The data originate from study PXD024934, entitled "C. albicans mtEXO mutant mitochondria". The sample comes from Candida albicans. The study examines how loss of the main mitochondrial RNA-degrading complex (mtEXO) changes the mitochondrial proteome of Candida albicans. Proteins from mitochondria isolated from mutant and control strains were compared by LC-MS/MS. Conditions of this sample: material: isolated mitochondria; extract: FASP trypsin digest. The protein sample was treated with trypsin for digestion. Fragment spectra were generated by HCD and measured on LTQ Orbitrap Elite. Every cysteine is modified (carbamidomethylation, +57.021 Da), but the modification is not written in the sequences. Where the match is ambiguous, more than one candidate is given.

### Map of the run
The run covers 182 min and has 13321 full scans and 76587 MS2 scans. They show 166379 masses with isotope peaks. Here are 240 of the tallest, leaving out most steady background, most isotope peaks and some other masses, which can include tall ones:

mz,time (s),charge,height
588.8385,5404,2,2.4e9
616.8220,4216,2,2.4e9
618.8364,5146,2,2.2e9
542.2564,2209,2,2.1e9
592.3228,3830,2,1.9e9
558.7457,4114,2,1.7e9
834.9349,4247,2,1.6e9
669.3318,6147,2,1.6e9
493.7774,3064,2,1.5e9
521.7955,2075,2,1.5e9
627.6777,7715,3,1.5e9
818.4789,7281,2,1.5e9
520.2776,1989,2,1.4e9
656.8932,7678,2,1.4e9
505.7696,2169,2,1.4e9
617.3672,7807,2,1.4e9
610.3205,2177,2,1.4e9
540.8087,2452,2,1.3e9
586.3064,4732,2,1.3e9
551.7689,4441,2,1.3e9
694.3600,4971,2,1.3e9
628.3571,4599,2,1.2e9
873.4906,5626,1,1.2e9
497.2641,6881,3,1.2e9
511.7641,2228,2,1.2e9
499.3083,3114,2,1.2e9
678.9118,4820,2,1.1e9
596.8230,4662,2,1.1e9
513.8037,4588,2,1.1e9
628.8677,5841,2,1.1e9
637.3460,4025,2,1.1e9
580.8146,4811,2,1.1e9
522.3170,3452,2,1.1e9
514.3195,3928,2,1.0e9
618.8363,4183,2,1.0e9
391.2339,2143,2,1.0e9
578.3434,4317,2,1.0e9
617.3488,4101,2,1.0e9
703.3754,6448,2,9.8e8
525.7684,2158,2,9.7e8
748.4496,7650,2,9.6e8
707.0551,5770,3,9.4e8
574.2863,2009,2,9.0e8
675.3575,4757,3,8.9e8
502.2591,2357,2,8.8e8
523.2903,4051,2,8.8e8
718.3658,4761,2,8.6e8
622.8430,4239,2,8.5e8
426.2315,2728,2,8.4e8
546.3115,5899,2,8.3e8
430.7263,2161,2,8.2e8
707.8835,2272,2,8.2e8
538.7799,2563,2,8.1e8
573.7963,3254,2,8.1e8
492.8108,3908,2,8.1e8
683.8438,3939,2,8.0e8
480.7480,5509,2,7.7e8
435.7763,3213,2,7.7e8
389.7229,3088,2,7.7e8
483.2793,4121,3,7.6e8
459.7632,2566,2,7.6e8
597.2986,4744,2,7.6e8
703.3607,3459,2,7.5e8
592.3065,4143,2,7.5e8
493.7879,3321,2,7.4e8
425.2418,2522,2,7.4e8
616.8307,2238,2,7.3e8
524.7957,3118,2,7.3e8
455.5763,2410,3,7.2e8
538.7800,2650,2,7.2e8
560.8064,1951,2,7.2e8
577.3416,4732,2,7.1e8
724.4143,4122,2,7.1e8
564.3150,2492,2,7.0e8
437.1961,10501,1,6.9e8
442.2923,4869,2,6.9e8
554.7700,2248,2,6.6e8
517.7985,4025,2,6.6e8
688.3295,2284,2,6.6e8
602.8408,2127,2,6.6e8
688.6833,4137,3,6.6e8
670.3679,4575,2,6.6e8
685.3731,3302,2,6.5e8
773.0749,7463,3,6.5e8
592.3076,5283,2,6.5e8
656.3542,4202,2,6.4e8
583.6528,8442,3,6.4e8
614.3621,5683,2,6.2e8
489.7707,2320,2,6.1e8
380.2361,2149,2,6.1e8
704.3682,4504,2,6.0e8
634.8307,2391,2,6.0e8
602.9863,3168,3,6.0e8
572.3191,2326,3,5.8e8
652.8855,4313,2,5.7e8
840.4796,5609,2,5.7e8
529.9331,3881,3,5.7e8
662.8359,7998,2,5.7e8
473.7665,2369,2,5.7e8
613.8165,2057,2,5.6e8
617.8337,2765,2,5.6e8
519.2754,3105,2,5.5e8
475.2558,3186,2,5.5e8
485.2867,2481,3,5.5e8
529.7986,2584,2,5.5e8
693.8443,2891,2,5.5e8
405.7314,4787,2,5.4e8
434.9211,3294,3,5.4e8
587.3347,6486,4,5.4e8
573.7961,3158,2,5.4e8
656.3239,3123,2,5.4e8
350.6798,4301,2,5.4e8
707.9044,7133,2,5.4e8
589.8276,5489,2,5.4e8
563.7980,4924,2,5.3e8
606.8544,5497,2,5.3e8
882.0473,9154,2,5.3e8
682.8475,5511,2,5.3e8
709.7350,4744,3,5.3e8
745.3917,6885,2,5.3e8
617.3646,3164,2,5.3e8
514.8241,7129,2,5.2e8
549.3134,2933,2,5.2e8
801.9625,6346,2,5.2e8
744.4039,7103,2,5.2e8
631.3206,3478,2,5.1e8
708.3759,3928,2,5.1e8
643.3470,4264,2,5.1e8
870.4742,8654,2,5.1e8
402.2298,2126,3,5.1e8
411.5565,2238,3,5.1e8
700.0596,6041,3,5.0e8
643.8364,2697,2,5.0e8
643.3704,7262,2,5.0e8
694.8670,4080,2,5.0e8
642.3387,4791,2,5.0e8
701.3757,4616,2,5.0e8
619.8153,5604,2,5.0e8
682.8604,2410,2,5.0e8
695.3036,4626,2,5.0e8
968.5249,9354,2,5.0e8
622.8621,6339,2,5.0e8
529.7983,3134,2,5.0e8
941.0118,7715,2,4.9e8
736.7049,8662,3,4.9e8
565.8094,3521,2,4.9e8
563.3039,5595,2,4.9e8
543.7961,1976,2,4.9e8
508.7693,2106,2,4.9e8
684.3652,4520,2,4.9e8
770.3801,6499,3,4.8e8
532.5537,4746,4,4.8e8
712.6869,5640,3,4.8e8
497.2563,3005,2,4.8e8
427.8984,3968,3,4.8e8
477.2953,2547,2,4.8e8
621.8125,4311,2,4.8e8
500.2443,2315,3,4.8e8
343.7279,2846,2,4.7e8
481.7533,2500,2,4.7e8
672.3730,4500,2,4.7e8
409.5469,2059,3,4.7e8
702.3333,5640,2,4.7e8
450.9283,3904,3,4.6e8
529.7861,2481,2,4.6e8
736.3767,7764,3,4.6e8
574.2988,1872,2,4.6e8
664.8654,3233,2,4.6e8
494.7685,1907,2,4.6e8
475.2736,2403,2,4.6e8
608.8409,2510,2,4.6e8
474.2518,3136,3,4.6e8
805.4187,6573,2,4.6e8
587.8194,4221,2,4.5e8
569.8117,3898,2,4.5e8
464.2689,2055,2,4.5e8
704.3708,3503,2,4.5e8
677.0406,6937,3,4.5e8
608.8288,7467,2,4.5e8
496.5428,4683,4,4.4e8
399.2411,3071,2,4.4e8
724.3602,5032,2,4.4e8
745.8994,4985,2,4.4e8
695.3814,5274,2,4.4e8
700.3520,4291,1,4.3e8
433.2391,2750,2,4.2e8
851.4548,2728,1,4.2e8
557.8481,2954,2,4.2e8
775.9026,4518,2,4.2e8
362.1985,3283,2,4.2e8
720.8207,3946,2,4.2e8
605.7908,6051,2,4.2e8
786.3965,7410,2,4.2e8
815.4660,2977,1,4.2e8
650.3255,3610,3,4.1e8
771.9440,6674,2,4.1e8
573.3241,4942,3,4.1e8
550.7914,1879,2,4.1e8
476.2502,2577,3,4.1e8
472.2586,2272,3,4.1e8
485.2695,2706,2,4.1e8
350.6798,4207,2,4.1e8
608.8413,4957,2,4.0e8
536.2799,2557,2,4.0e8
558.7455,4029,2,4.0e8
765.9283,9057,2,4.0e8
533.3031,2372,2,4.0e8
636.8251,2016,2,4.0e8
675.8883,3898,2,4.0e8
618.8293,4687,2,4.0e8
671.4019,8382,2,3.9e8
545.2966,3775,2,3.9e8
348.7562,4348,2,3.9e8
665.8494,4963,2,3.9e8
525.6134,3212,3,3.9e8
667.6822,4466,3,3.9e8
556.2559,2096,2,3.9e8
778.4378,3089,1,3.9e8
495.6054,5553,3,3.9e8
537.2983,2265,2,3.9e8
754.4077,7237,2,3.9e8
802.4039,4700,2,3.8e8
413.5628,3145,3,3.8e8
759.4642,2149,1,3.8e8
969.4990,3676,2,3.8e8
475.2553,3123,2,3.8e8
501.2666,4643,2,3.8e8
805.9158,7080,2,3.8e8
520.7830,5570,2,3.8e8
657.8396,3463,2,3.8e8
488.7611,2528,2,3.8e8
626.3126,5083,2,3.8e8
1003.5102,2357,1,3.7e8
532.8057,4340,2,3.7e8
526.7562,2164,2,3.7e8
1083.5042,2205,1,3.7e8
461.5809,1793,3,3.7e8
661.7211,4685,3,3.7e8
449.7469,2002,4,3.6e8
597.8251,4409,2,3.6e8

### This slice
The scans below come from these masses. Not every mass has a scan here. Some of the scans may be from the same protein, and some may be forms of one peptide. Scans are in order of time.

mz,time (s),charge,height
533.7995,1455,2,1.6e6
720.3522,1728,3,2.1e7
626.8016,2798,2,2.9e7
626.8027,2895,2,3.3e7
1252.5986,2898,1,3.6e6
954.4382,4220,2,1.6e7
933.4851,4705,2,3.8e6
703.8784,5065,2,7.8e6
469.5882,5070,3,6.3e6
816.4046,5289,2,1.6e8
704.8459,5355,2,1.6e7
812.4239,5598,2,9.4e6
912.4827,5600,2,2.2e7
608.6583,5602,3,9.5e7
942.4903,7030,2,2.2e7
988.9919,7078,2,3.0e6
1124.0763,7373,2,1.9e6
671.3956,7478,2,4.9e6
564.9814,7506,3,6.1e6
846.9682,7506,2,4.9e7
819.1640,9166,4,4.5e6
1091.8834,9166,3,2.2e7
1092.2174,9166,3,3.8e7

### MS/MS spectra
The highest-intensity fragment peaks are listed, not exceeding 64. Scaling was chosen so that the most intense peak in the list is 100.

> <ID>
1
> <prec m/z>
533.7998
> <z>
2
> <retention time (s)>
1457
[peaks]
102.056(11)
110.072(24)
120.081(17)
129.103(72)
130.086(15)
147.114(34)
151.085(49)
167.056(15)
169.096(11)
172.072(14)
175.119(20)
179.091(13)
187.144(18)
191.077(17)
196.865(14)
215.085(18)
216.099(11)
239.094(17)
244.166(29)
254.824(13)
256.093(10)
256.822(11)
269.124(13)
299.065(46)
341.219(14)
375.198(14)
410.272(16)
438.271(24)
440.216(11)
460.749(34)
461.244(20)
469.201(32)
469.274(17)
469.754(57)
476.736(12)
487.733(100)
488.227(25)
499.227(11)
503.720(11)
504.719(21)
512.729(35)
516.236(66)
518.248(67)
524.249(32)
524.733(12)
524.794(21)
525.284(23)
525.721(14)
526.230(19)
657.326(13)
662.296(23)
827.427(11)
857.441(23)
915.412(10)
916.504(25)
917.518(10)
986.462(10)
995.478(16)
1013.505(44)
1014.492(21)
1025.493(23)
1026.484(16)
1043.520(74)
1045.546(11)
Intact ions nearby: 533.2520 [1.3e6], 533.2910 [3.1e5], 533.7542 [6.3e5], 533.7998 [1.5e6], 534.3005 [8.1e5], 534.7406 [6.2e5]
Leading candidate: no confident match

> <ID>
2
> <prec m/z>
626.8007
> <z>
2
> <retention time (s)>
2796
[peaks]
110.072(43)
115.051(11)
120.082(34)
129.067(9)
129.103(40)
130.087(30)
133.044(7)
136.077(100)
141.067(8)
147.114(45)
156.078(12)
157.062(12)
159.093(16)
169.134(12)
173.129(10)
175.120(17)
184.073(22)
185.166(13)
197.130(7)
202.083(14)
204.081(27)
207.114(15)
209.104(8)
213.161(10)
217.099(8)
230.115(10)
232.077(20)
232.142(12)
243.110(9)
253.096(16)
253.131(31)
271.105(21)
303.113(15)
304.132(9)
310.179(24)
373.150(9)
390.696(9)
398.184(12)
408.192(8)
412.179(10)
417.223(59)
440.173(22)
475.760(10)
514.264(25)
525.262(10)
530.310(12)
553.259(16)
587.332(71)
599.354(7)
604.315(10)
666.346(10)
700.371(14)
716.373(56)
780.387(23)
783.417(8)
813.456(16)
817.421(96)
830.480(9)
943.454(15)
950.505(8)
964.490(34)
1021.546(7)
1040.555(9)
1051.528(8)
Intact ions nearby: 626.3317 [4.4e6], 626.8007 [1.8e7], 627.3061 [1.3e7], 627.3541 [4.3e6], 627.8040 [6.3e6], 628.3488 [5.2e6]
Leading candidate: GGSSFTEGIGQGR
Assignment confidence: confident, 99%
Alternatives: none in contention
Protein: Cysteine synthase 1 (CAALFM_C704210CA, A0A1D8PRJ1)
Fragment ions:
y8	817.421
y6	587.332
y4	417.223
y7	716.373
y9	964.490
imm F	120.082
b3-H2O	184.073
b4-H2O	271.105
y1	175.120
b3	202.083
y2	232.142
y5	530.310
b2	115.051
internal GQG	243.110
y10	1051.528
Apparently also in the isolation window: CAAHLINYYK/2 at m/z 626.81, with y1 147.114, b2 232.077, b3 303.113, y2 310.179, b4 440.173, b5 553.259, b6 666.346, y5 700.371, b7 780.387, y6 813.456, b8 943.454

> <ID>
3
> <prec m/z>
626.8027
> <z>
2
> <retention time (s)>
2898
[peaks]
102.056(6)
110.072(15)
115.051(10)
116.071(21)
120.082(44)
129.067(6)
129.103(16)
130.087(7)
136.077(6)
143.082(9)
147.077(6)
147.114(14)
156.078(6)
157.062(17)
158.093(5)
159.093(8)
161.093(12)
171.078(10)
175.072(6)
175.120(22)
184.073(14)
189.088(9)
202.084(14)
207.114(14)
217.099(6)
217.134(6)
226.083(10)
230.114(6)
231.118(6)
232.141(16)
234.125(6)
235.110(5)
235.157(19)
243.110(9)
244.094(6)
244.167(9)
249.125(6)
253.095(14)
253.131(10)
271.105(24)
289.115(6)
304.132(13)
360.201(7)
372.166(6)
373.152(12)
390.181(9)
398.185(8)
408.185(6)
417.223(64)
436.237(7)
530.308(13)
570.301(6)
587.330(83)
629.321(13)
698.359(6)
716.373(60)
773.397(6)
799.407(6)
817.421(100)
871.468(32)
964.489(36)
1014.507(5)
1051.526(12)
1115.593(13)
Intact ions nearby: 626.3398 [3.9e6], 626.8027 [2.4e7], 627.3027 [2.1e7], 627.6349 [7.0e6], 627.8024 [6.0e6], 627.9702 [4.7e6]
The same precursor as scan 2, but 2 min later. Shared peaks include that scan's y2, y4, y5, y6, y7, y8, y9 and y10.
Leading candidate: GGSSFTEGIGQGR
Assignment confidence: confident, 99%
Alternatives: none in contention
Protein: Cysteine synthase 1 (CAALFM_C704210CA, A0A1D8PRJ1)
Fragment ions:
y8	817.421
y6	587.330
y4	417.223
y7	716.373
imm F	120.082
y9	964.489
b4-H2O	271.105
y1	175.120
internal SS-H2O	157.062
y2	232.141
internal SF-CO	207.114
b3-H2O	184.073
b3	202.084
y5	530.308
y10	1051.526
b2	115.051
internal GQG	243.110
y3	360.201
b4	289.115
internal SS	175.072
y7-H2O	698.359
y6-NH3	570.301
internal FT	249.125
y8-H2O	799.407
imm E	102.056
internal SS-CO	147.077
internal SF-H2O	217.099
y1-NH3	158.093
internal SF	235.110

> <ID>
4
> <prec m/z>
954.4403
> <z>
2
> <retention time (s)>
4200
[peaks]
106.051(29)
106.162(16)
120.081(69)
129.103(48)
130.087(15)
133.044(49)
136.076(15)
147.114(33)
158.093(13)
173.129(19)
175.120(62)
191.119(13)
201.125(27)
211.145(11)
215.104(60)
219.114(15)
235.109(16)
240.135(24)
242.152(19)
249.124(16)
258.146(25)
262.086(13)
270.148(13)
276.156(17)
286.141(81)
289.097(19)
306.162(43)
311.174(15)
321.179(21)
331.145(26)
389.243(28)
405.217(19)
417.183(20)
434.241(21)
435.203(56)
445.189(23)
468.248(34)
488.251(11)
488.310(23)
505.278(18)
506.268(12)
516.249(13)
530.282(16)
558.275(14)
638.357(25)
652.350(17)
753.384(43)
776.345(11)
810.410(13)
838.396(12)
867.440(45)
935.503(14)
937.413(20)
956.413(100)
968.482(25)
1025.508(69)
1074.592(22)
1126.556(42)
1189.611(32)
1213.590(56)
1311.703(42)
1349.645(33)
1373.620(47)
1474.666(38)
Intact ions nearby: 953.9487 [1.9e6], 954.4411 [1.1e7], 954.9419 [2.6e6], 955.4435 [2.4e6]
Leading candidate: VDAFTCSTGTGGTFAGTTR picked at isotope +1
Assignment confidence: confident, 99%
Alternatives: none in contention
Protein: Cysteine synthase 1 (CAALFM_C704210CA, A0A1D8PRJ1)
Fragment ions:
b3	286.141
imm F	120.081
y11	1025.508
y1	175.120
b2	215.104
y13	1213.590
imm C(cam)	133.044
y14	1373.620
y9	867.440
y7	753.384
y12	1126.556
y15	1474.666
a3	258.146
y10	968.482
y4	434.241
y5	505.278
y6	652.350
internal FT	249.124
internal AF	219.114
y1-NH3	158.093
internal TC	262.086
y8	810.410
b5-H2O	516.249
internal AF-CO	191.119
y5-NH3	488.251

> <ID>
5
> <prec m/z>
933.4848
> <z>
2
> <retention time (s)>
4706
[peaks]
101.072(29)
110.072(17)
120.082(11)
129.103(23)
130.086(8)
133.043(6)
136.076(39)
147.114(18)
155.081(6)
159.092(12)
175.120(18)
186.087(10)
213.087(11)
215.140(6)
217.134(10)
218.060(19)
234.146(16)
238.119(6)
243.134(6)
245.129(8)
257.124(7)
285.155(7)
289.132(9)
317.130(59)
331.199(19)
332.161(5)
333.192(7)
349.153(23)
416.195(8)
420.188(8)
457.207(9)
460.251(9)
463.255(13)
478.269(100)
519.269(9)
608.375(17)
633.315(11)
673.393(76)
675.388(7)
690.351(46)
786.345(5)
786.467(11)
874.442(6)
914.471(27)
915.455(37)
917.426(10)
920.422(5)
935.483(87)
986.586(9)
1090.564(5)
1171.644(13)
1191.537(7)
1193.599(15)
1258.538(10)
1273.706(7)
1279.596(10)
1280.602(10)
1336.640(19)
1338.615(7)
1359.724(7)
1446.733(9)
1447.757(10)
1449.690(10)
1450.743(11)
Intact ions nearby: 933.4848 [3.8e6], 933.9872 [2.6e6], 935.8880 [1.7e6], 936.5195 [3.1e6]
Leading candidate: YGQASSTGQSLLPLGSTAK
Assignment confidence: fairly confident, 90%
Alternatives: none in contention
Protein: D-lactate dehydrogenase (cytochrome) (DLD2, Q5ADT6)
Fragment ions:
y7	673.393
imm Y	136.076
imm Q	101.072
y1-H2O	129.103
b3	349.153
y1	147.114
b12	1193.599
y5	463.255
y8	786.467
y10	986.586
b4	420.188
y1-NH3	130.086
internal GQA	257.124
y14	1359.724

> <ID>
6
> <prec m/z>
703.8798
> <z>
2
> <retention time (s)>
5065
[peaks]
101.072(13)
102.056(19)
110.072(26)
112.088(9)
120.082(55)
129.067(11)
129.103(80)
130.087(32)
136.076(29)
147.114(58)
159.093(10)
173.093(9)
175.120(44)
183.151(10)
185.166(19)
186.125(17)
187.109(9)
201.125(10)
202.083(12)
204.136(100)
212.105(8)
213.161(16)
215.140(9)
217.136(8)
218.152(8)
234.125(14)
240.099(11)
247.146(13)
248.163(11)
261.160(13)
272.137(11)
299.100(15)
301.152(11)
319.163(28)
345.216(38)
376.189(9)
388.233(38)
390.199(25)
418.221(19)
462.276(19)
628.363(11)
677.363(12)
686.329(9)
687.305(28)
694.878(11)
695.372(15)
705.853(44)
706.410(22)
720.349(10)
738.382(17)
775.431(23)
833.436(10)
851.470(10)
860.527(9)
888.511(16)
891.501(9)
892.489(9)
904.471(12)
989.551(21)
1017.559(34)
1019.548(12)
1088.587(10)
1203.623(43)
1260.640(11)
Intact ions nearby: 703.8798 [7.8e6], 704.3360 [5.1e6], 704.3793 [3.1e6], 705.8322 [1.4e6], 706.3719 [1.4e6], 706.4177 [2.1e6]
Leading candidate: NFRPIFLEADGK
Assignment confidence: confident, 99%
Alternatives: none in contention
Protein: Lysophospholipid acyltransferase (LPT1, A0A1D8PHX1)
Fragment ions:
y2	204.136
y1-H2O	129.103
y1	147.114
imm F	120.082
b10	1203.623
b8	1017.559
y1-NH3	130.087
y3	319.163
y4	390.199
b6	775.431
y9	989.551
b3	418.221
imm E	102.056
y2-H2O	186.125
b7	888.511
precursor-NH3²⁺	695.372
a2	234.125
internal IF	261.160
precursor-H2O²⁺	694.878
y3-H2O	301.152
b5	628.363
b11	1260.640
b9	1088.587
y8	892.489
imm R-NH3	112.088
y2-NH3	187.109

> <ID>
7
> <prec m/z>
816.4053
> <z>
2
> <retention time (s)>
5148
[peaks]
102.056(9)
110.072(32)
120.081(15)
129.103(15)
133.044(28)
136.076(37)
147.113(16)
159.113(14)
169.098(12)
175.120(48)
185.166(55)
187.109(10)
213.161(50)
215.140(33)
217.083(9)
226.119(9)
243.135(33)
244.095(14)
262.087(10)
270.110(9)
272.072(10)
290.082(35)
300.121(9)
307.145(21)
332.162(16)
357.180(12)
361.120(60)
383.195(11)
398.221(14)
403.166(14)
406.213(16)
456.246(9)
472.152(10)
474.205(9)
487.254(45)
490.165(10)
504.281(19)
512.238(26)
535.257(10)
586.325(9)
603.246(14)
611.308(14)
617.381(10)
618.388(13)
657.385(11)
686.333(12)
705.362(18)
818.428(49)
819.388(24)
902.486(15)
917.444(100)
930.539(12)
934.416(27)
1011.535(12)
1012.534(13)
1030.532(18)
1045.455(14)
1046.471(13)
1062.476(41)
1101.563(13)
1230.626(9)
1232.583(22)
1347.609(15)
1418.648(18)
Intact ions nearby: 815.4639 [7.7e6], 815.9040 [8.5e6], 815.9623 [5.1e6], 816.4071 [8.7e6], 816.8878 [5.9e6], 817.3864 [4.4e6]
Leading candidate: VLADGIQDAEDLSER picked at isotope +1
Assignment confidence: fairly confident, 90%
Alternatives: none in contention
Protein: Hinge domain of cleavage stimulation factor subunit 2 family protein (FOB64_003970, A0A8H6BVK0)
Fragment ions:
a2	185.166
b2	213.161
y1	175.120
y4-NH3	487.254
y9	1062.476
y8	934.416
y7	819.388
y11	1232.583
y4	504.281
y13	1418.648
y12	1347.609
internal ADG	244.095
y9-NH3	1045.455
internal IQD	357.180
b5	456.246
imm E	102.056
Apparently also in the isolation window: LECEALPDGLEVCK/2 at m/z 816.88, with y1 147.113, b2 243.135, y2 307.145, b3 403.166, y3 406.213, y4 535.257, b5 603.246, y6 705.362, y8 917.444, y9 1030.532, y10 1101.563

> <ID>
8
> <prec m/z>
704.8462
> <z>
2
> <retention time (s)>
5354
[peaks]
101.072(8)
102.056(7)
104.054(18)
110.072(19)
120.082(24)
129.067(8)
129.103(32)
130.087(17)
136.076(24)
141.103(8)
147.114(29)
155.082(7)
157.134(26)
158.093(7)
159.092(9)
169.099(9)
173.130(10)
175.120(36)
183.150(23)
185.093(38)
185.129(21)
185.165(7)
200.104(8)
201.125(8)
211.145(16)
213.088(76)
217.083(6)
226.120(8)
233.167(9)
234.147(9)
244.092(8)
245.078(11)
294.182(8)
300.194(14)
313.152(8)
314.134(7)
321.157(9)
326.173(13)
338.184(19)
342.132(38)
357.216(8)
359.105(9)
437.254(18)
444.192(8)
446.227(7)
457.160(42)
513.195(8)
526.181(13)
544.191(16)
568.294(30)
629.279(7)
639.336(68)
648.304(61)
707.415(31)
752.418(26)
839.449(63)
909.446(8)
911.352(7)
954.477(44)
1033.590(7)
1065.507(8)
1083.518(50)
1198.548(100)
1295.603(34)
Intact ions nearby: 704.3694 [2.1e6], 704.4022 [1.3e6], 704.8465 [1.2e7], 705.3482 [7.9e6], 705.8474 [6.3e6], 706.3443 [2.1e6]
Leading candidate: IPDEDSIAMVYR
Assignment confidence: confident, 99%
Alternatives: none in contention
Protein: Cysteine synthase 1 (CAALFM_C704210CA, A0A1D8PRJ1)
Fragment ions:
y10	1198.548
internal PD	213.088
y5	639.336
y7	839.449
y11²⁺	648.304
y9	1083.518
y8	954.477
internal PDED	457.160
internal PD-CO	185.093
internal PDE	342.132
y1	175.120
y11	1295.603
y4	568.294
internal IA-CO	157.134
y6	752.418
imm Y	136.076
a2	183.150
internal IA	185.129
y2	338.184
y3	437.254
imm M	104.054
b2	211.145
internal PDEDS	544.191
b3	326.173
internal DE	245.078
internal SI-CO	173.130
y2-NH3	321.157
y9-H2O	1065.507
internal SI	201.125
imm E	102.056
y1-NH3	158.093
internal DE-CO	217.083

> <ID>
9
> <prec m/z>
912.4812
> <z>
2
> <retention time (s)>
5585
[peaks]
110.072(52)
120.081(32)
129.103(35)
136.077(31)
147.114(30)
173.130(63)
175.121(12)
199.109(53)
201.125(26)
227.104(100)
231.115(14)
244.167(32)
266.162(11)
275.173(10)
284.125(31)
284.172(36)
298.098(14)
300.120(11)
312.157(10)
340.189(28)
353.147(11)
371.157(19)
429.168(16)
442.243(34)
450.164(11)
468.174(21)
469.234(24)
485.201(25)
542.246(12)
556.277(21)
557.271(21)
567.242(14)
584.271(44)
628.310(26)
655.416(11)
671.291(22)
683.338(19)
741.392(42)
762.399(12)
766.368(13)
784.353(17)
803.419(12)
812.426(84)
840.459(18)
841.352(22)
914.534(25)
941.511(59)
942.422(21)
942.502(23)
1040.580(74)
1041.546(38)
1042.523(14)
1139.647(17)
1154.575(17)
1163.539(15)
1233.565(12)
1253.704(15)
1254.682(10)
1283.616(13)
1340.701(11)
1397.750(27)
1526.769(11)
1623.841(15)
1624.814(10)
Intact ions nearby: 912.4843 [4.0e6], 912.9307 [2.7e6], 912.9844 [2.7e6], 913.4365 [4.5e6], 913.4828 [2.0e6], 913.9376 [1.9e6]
Leading candidate: SLPEGSNVVTVLADSAHK
Assignment confidence: confident, 99%
Alternatives: none in contention
Protein: Cysteine synthase 1 (CAALFM_C704210CA, A0A1D8PRJ1)
Fragment ions:
internal PE	227.104
y16²⁺	812.426
y10	1040.580
a2	173.130
y9	941.511
internal PE-CO	199.109
imm H	110.072
internal PEGSNV	584.271
y7	741.392
y2	284.172
y1-H2O	129.103
y4	442.243
internal PEG	284.125
y1	147.114
internal LPE	340.189
y14	1397.750
b2	201.125
y6	628.310
internal PEGSN	485.201
y5	557.271
internal PEGS	371.157
y8	840.459
y11	1139.647
y16	1623.841
y16-H2O²⁺	803.419
y2-H2O	266.162

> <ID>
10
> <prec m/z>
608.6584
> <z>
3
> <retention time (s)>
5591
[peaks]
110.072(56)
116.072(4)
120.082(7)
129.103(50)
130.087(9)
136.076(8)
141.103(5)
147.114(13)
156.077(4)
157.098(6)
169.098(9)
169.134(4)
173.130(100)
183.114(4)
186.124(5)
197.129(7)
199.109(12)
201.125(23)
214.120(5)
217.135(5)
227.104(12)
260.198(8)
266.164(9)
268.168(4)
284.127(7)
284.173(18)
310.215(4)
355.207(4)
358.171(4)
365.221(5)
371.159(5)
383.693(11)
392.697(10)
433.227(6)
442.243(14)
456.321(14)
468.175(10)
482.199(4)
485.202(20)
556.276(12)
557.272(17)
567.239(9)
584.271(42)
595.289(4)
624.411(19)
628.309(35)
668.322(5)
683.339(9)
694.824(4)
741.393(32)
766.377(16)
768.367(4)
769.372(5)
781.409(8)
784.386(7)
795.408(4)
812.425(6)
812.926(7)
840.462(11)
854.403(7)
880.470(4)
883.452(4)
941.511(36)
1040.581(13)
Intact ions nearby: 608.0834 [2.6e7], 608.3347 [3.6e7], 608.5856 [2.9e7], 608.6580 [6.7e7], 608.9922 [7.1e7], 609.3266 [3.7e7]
The same neutral mass as scan 9, at another charge and at about the same time. Recurring here: scan 9's y4, y5, y6, y7, y8, y9, y10 and y16²⁺.
Leading candidate: SLPEGSNVVTVLADSAHK
Assignment confidence: confident, 99%
Alternatives: none in contention
Protein: Cysteine synthase 1 (CAALFM_C704210CA, A0A1D8PRJ1)
Fragment ions:
a2	173.130
imm H	110.072
y1-H2O	129.103
internal PEGSNV	584.271
y9	941.511
y6	628.309
y7	741.393
b2	201.125
internal PEGSN	485.202
y2	284.173
y5	557.272
b8-H2O	766.377
y4	442.243
y10	1040.581
y1	147.114
internal PE-CO	199.109
internal PE	227.104
y8	840.462
y2-H2O	266.164
y1-NH3	130.087
y16²⁺ M+1	812.926
internal PEG	284.127
b8	784.386
y16²⁺	812.425
internal PEGS	371.159
internal NV-CO	186.124
internal NV	214.120
b2-H2O	183.114
internal GSNV	358.171
b9	883.452

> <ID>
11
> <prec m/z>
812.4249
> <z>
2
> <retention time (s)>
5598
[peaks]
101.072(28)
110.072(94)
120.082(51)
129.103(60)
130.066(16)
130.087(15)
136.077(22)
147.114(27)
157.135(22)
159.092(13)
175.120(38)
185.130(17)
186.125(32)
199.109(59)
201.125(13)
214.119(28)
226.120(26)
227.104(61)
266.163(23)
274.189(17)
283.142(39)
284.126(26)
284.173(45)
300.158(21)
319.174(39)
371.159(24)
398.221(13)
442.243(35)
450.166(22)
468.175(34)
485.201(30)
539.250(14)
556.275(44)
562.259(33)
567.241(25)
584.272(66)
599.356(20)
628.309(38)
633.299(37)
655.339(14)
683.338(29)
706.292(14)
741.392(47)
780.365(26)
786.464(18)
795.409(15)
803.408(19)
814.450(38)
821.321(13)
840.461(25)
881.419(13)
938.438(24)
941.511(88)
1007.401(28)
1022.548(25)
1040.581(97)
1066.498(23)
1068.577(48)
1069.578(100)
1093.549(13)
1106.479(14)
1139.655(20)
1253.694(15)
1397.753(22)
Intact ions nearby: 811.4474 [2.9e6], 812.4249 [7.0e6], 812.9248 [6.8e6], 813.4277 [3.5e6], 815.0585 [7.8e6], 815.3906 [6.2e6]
Compared with scan 9, this peptide measures about 200.11 Da lighter. The two peak together, so the shorter may have broken off the longer in the ion source. Recurring here: scan 9's y4, y6, y7, y8, y9, y10, y11 and y14.
Leading candidate: PEGSNVVTVLADSAHK
Assignment confidence: confident, 99%
Alternatives: none in contention
Protein: Cysteine synthase 1 (CAALFM_C704210CA, A0A1D8PRJ1)
Fragment ions:
y10	1040.581
imm H	110.072
y9	941.511
b6	584.272
b2	227.104
y1-H2O	129.103
a2	199.109
y7	741.392
y2	284.173
a6	556.275
y6	628.309
y4	442.243
b5-NH3	468.175
internal NV-CO	186.125
b5	485.201
b7	683.338
internal NV	214.119
y1	147.114
b3	284.126
y8	840.461
b6-NH3	567.241
b4	371.159
y2-H2O	266.163
internal LA-CO	157.135
y14	1397.753
internal LAD	300.158
y11	1139.655
internal LA	185.130
y1-NH3	130.087
y12	1253.694
internal VT	201.125

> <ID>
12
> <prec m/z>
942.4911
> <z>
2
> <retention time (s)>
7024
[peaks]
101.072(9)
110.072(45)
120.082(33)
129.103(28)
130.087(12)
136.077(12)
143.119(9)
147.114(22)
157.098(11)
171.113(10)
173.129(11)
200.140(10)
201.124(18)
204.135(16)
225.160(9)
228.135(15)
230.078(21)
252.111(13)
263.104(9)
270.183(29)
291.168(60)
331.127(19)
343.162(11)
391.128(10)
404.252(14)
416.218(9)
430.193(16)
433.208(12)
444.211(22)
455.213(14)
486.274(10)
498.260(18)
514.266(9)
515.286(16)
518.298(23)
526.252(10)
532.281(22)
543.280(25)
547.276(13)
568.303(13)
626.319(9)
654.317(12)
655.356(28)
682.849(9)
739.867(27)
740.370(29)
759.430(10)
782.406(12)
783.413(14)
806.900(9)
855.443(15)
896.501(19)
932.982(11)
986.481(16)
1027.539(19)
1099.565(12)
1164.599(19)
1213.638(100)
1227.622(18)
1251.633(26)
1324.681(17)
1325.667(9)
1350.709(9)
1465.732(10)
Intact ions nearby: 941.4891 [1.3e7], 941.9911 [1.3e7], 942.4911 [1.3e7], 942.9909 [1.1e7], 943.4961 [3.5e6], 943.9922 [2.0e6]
Leading candidate: VTDNLQPDLELVDDAVK
Assignment confidence: fairly confident, 90%
Alternatives: none in contention
Protein: Cysteine synthase 1 (CAALFM_C704210CA, A0A1D8PRJ1)
Fragment ions:
y11	1213.638
y1-H2O	129.103
b5	543.280
internal TDNL	444.211
y1	147.114
internal TDN	331.127
b2	201.124
y12-NH3	1324.681
a5	515.286
b4	430.193
internal PDLE	455.213
internal PDLEL	568.303
y5	547.276
b6-NH3	654.317
y1-NH3	130.087
y10-NH3	1099.565
internal DNL	343.162
a2	173.129
y7	759.430
b5-NH3	526.252
imm Q	101.072

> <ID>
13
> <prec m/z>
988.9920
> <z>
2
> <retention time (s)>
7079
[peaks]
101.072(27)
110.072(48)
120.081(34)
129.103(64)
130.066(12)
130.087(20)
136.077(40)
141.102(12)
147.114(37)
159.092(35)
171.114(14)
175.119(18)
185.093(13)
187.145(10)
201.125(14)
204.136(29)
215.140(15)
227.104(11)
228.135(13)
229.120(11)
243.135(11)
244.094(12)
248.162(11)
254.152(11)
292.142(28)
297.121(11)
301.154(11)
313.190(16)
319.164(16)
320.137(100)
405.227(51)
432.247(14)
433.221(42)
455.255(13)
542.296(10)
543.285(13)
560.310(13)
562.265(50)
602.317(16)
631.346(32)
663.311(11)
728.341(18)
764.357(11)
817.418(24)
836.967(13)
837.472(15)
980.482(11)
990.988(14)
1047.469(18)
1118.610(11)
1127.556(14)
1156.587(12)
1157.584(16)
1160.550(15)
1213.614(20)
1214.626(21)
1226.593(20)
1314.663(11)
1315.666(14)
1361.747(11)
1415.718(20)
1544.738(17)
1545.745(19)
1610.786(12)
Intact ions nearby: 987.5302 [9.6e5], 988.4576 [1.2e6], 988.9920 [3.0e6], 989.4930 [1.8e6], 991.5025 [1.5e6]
Leading candidate: (-17.03)-QAHIETTGPEIWAQLDGK
Assignment confidence: confident, 99%
Alternatives: none in contention
Protein: Cysteine synthase 1 (CAALFM_C704210CA, A0A1D8PRJ1)
Fragment ions:
b3	320.137
y1-H2O	129.103
a4	405.227
b5	562.265
imm H	110.072
b4	433.221
y1	147.114
imm W	159.092
y6	631.346
y2	204.136
a3	292.142
imm Q	101.072
y7	817.418
y11 M+1	1214.626
y13	1415.718
y11	1213.614
y1-NH3	130.087
b14	1545.745
b10	1047.469
y14	1544.738
y3	319.164
y10 M+1	1157.584
internal AQL	313.190
internal IE-CO	215.140
b11	1160.550
y4	432.247
internal LD-CO	201.125
y12 M+1	1315.666
y5-NH3	543.285
y5	560.310
y10	1156.587
b6	663.311
internal PE	227.104
y12	1314.663
b7	764.357
internal IE	243.135
internal LD	229.120
precursor-NH3²⁺	980.482
y3-H2O	301.154
y5-H2O	542.296

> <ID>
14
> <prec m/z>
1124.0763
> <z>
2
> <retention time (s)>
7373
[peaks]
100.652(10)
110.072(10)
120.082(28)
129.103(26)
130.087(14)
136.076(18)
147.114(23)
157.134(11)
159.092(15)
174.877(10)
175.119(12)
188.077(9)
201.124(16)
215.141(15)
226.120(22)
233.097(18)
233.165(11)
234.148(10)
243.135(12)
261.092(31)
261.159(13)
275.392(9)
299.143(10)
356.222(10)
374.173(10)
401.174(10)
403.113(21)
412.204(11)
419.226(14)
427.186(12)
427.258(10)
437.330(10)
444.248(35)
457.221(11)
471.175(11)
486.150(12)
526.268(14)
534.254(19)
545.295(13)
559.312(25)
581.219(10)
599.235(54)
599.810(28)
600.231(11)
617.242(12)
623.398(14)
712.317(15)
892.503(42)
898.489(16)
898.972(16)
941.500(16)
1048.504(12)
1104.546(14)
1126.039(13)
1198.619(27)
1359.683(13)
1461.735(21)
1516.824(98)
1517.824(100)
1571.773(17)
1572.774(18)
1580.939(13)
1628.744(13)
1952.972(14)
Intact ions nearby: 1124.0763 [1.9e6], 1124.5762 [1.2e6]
Leading candidate: no reliable match

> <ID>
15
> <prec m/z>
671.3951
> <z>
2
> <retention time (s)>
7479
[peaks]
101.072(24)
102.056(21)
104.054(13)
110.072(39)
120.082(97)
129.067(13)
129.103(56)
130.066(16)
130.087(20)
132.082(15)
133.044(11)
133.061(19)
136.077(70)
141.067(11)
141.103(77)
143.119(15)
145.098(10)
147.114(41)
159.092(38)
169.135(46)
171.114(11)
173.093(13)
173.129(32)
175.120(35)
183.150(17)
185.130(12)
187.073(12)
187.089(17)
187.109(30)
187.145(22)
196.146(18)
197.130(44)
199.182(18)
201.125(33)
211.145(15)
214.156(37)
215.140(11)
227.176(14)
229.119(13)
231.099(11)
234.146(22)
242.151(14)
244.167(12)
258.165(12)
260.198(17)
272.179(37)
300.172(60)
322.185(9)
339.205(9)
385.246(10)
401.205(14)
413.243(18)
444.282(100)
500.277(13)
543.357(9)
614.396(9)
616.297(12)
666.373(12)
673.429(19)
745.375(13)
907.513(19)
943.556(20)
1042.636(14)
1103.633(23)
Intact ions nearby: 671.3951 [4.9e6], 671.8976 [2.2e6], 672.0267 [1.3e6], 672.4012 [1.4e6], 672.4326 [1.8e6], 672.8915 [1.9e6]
Leading candidate: IWVTDIAVPLSK
Assignment confidence: confident, 99%
Alternatives: none in contention
Protein: D-lactate dehydrogenase (cytochrome) (DLD2, Q5ADT6)
Fragment ions:
y4	444.282
b2	300.172
y1-H2O	129.103
y1	147.114
imm W	159.092
a2	272.179
y2	234.146
y9	943.556
y1-NH3	130.087
y8-NH3²⁺	413.243
y10	1042.636
internal TDIA	401.205
y5	543.357
y6	614.396

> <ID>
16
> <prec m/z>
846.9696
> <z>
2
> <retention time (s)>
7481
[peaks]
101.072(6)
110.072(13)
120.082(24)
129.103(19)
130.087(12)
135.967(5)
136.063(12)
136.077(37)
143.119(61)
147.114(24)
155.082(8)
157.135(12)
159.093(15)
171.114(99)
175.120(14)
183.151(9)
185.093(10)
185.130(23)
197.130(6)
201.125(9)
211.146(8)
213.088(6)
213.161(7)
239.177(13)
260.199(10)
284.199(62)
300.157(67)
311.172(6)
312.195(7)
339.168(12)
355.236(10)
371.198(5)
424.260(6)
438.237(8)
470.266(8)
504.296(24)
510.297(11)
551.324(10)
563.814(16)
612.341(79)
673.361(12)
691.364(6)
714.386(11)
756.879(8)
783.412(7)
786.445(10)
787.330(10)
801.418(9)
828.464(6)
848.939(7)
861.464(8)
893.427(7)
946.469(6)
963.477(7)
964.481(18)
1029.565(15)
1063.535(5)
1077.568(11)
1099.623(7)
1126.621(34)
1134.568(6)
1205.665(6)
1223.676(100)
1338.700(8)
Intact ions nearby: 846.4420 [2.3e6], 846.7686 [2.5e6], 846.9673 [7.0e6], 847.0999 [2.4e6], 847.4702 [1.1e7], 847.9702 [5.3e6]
Leading candidate: AVLADPPGSVLYSYIK
Assignment confidence: confident, 99%
Alternatives: none in contention
Protein: Cysteine synthase 1 (CAALFM_C704210CA, A0A1D8PRJ1)
Fragment ions:
y11	1223.676
b2	171.114
y11²⁺	612.341
internal LAD	300.157
b3	284.199
a2	143.119
imm Y	136.077
y10	1126.621
y1	147.114
internal LA	185.130
y1-H2O	129.103
y10²⁺	563.814
y9	1029.565
y1-NH3	130.087
internal PPGS	339.168
y5	673.361
internal LA-CO	157.135
y4	510.297
internal PPGSVL	551.324
b4	355.236
y6	786.445
y2	260.199
internal DP-CO	185.093
internal PPGSV	438.237
y12	1338.700
internal PG	155.082
b5	470.266
internal VL	213.161
y11-H2O	1205.665
internal DP	213.088

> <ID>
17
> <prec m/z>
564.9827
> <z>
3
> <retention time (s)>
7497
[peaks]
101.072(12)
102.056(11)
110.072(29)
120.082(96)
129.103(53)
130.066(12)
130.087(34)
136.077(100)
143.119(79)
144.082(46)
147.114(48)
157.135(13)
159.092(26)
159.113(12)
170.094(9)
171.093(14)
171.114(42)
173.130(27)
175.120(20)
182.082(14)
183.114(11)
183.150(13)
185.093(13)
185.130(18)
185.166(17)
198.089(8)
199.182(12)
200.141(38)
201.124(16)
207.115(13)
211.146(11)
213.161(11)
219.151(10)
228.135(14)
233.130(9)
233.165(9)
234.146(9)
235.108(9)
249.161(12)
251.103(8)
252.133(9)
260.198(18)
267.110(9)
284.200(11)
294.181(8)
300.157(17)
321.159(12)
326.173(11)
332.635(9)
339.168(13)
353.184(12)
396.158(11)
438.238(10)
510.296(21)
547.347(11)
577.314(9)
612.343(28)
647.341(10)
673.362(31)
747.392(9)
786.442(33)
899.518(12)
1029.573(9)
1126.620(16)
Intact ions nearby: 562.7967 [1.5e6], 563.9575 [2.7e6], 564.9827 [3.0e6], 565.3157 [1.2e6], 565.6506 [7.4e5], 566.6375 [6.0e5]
The same neutral mass as scan 16, at another charge and at about the same time. Shared peaks include that scan's y1, y2, y4, y5, y6, y9, y10 and y11²⁺.
Leading candidate: AVLADPPGSVLYSYIK
Assignment confidence: confident, 99%
Alternatives: none in contention
Protein: Cysteine synthase 1 (CAALFM_C704210CA, A0A1D8PRJ1)
Fragment ions:
imm Y	136.077
a2	143.119
y1-H2O	129.103
y1	147.114
b2	171.114
y1-NH3	130.087
y6	786.442
y5	673.362
y11²⁺	612.343
y4	510.296
y2	260.198
internal LAD	300.157
y10	1126.620
internal PPGS	339.168
b3	284.200
internal PPGSV	438.238
y9	1029.573

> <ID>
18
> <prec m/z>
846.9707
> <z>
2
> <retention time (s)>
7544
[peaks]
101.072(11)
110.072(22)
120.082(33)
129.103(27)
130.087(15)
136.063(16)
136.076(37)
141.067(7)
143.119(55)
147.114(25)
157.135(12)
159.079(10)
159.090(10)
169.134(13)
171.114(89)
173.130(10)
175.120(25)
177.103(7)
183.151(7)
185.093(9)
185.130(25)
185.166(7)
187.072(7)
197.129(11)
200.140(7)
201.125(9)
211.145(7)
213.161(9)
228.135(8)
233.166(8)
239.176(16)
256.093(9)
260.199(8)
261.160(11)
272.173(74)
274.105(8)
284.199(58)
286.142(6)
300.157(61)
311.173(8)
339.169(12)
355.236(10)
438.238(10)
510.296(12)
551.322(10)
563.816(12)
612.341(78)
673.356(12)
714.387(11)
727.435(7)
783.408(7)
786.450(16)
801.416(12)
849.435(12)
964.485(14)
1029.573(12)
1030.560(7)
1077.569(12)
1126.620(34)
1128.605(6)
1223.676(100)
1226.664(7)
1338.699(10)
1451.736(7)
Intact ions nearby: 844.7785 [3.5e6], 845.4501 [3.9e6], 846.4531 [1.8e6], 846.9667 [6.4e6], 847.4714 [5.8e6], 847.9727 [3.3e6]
Same neutral mass as scan 17, in a different charge state. Shared peaks include that scan's y1, y2, y4, y5, y6, y9, y10 and y11²⁺.
Leading candidate: AVLADPPGSVLYSYIK
Assignment confidence: confident, 99%
Alternatives: none in contention
Protein: Cysteine synthase 1 (CAALFM_C704210CA, A0A1D8PRJ1)
Fragment ions:
y11	1223.676
b2	171.114
y11²⁺	612.341
internal LAD	300.157
b3	284.199
a2	143.119
imm Y	136.076
y10	1126.620
y1-H2O	129.103
y1	147.114
internal LA	185.130
y6	786.450
y1-NH3	130.087
y10²⁺	563.816
y9	1029.573
y5	673.356
internal PPGS	339.169
internal LA-CO	157.135
y4	510.296
internal PPGSVL	551.322
internal AD-CO	159.079
internal PPGSV	438.238
y12	1338.699
b4	355.236
internal VL	213.161
y2	260.199
internal AD	187.072
internal VL-CO	185.166

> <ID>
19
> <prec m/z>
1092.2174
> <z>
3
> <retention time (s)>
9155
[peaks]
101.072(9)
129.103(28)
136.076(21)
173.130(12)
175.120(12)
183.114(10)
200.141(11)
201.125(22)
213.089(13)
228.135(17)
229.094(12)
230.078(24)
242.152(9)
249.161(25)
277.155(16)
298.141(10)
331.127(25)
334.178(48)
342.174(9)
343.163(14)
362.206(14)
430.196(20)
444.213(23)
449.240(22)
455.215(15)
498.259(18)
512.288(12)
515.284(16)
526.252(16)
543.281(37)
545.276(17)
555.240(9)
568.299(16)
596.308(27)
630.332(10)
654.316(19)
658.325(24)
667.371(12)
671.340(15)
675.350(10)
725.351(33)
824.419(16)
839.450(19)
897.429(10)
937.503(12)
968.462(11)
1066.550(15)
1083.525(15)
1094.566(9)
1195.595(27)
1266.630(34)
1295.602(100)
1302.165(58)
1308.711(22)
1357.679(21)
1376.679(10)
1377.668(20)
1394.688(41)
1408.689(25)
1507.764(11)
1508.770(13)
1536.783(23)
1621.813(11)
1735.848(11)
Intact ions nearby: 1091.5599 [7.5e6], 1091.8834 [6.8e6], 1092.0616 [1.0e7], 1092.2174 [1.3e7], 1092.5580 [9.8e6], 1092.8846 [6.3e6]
Leading candidate: VTDNLQPDLELVDDAVKIPDEDSIAMVYR picked at isotope +1
Assignment confidence: fairly confident, 90%
Alternatives: none in contention
Protein: Cysteine synthase 1 (CAALFM_C704210CA, A0A1D8PRJ1)
Fragment ions:
y11	1295.602
y23²⁺	1302.165
b5	543.281
y12	1408.689
internal TDN	331.127
internal TDNL	444.213
y13	1536.783
b2	201.125
imm Y	136.076
y24-NH3²⁺	1357.679
b4	430.196
y7	839.450
b6-NH3	654.316
a5	515.284
y4	568.299
b5-NH3	526.252
b6	671.340
y9	1083.525
internal PDLE	455.215
y19-NH3²⁺	1066.550
internal DNL	343.163
y1	175.120
internal PDLELV	667.371
a2	173.130
b2-H2O	183.114
b3-H2O	298.141
imm Q	101.072

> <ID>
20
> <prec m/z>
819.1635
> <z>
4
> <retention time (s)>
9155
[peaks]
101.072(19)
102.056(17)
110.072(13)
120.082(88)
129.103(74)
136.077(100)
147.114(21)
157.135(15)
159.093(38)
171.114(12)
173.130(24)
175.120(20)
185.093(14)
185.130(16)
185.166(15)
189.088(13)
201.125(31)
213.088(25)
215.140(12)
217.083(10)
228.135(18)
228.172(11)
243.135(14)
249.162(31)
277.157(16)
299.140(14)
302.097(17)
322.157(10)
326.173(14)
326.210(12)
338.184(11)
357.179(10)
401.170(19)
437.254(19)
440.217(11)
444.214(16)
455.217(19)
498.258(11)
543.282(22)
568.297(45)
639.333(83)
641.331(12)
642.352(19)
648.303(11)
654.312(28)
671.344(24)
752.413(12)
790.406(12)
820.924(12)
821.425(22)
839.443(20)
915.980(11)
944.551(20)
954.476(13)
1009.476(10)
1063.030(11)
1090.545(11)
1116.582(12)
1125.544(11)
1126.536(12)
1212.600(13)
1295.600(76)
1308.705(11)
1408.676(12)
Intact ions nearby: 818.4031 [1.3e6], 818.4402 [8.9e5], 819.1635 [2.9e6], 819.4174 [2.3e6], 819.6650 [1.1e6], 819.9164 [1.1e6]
Against scan 8, the neutral mass is about 1864.95 Da heavier. Recurring here: that scan's y3, y4, y5, y6, y7, y8, y11 and y11²⁺.
Leading candidate: VTDNLQPDLELVDDAVKIPDEDSIAMVYR
Assignment confidence: confident, 99%
Alternatives: none in contention
Protein: Cysteine synthase 1 (CAALFM_C704210CA, A0A1D8PRJ1)
Fragment ions:
imm Y	136.077
y5	639.333
y11	1295.600
y4	568.297
b2	201.125
b6-NH3	654.312
internal PD	213.088
b6	671.344
a2	173.130
y7-H2O	821.425
b5	543.282
y7	839.443
y1	175.120
y3	437.254
internal VDDA	401.170
internal PDLE	455.217
imm Q	101.072
internal NL	228.135
imm E	102.056
internal DDA	302.097
internal IA	185.130
internal TDNL	444.214
internal IA-CO	157.135
internal PDL	326.173
internal PD-CO	185.093
internal LE	243.135
y8	954.476
internal TD-CO	189.088
y12	1408.676
y6	752.413
internal AV	171.114
internal LE-CO	215.140
y11²⁺	648.303
b10	1125.544
internal VK	228.172
y2	338.184
internal TD	217.083

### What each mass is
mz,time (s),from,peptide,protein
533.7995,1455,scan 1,unassigned,-
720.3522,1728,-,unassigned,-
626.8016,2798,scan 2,GGSSFTEGIGQGR,Cysteine synthase 1 (A0A1D8PRJ1)
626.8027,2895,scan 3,GGSSFTEGIGQGR,Cysteine synthase 1 (A0A1D8PRJ1)
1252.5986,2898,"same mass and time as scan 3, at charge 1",GGSSFTEGIGQGR,Cysteine synthase 1 (A0A1D8PRJ1)
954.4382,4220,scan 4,VDAFTCSTGTGGTFAGTTR picked at isotope +1,Cysteine synthase 1 (A0A1D8PRJ1)
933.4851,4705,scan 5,YGQASSTGQSLLPLGSTAK,DLD2
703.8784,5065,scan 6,NFRPIFLEADGK,LPT1
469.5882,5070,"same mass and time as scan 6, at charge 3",NFRPIFLEADGK,LPT1
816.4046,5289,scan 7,VLADGIQDAEDLSER picked at isotope +1,Hinge domain of cleavage stimulation factor subunit 2 family protein (A0A8H6BVK0)
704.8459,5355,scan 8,IPDEDSIAMVYR,Cysteine synthase 1 (A0A1D8PRJ1)
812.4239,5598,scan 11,PEGSNVVTVLADSAHK,Cysteine synthase 1 (A0A1D8PRJ1)
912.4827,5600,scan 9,SLPEGSNVVTVLADSAHK,Cysteine synthase 1 (A0A1D8PRJ1)
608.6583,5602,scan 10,SLPEGSNVVTVLADSAHK,Cysteine synthase 1 (A0A1D8PRJ1)
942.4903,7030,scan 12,VTDNLQPDLELVDDAVK,Cysteine synthase 1 (A0A1D8PRJ1)
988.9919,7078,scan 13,(-17.03)-QAHIETTGPEIWAQLDGK,Cysteine synthase 1 (A0A1D8PRJ1)
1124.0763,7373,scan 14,unassigned,-
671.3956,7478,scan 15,IWVTDIAVPLSK,DLD2
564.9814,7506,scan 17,AVLADPPGSVLYSYIK,Cysteine synthase 1 (A0A1D8PRJ1)
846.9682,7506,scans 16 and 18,AVLADPPGSVLYSYIK,Cysteine synthase 1 (A0A1D8PRJ1)
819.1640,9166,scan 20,VTDNLQPDLELVDDAVKIPDEDSIAMVYR,Cysteine synthase 1 (A0A1D8PRJ1)
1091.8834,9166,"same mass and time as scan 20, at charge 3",VTDNLQPDLELVDDAVKIPDEDSIAMVYR,Cysteine synthase 1 (A0A1D8PRJ1)
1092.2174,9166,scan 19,VTDNLQPDLELVDDAVKIPDEDSIAMVYR picked at isotope +1,Cysteine synthase 1 (A0A1D8PRJ1)

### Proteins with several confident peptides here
- Scans 2, 3, 4, 8, 9, 10, 11, 12, 13, 16, 17, 18, 19 and 20: 9 peptides of Cysteine synthase 1 (CAALFM_C704210CA, A0A1D8PRJ1). These scans cover residues 178-214, 226-241, 250-291 and 317-334 of its 365 residues.
- Scans 5 and 15: 2 peptides of D-lactate dehydrogenase (cytochrome) (DLD2, Q5ADT6). These scans cover residues 30-48 and 405-416 of its 533 residues.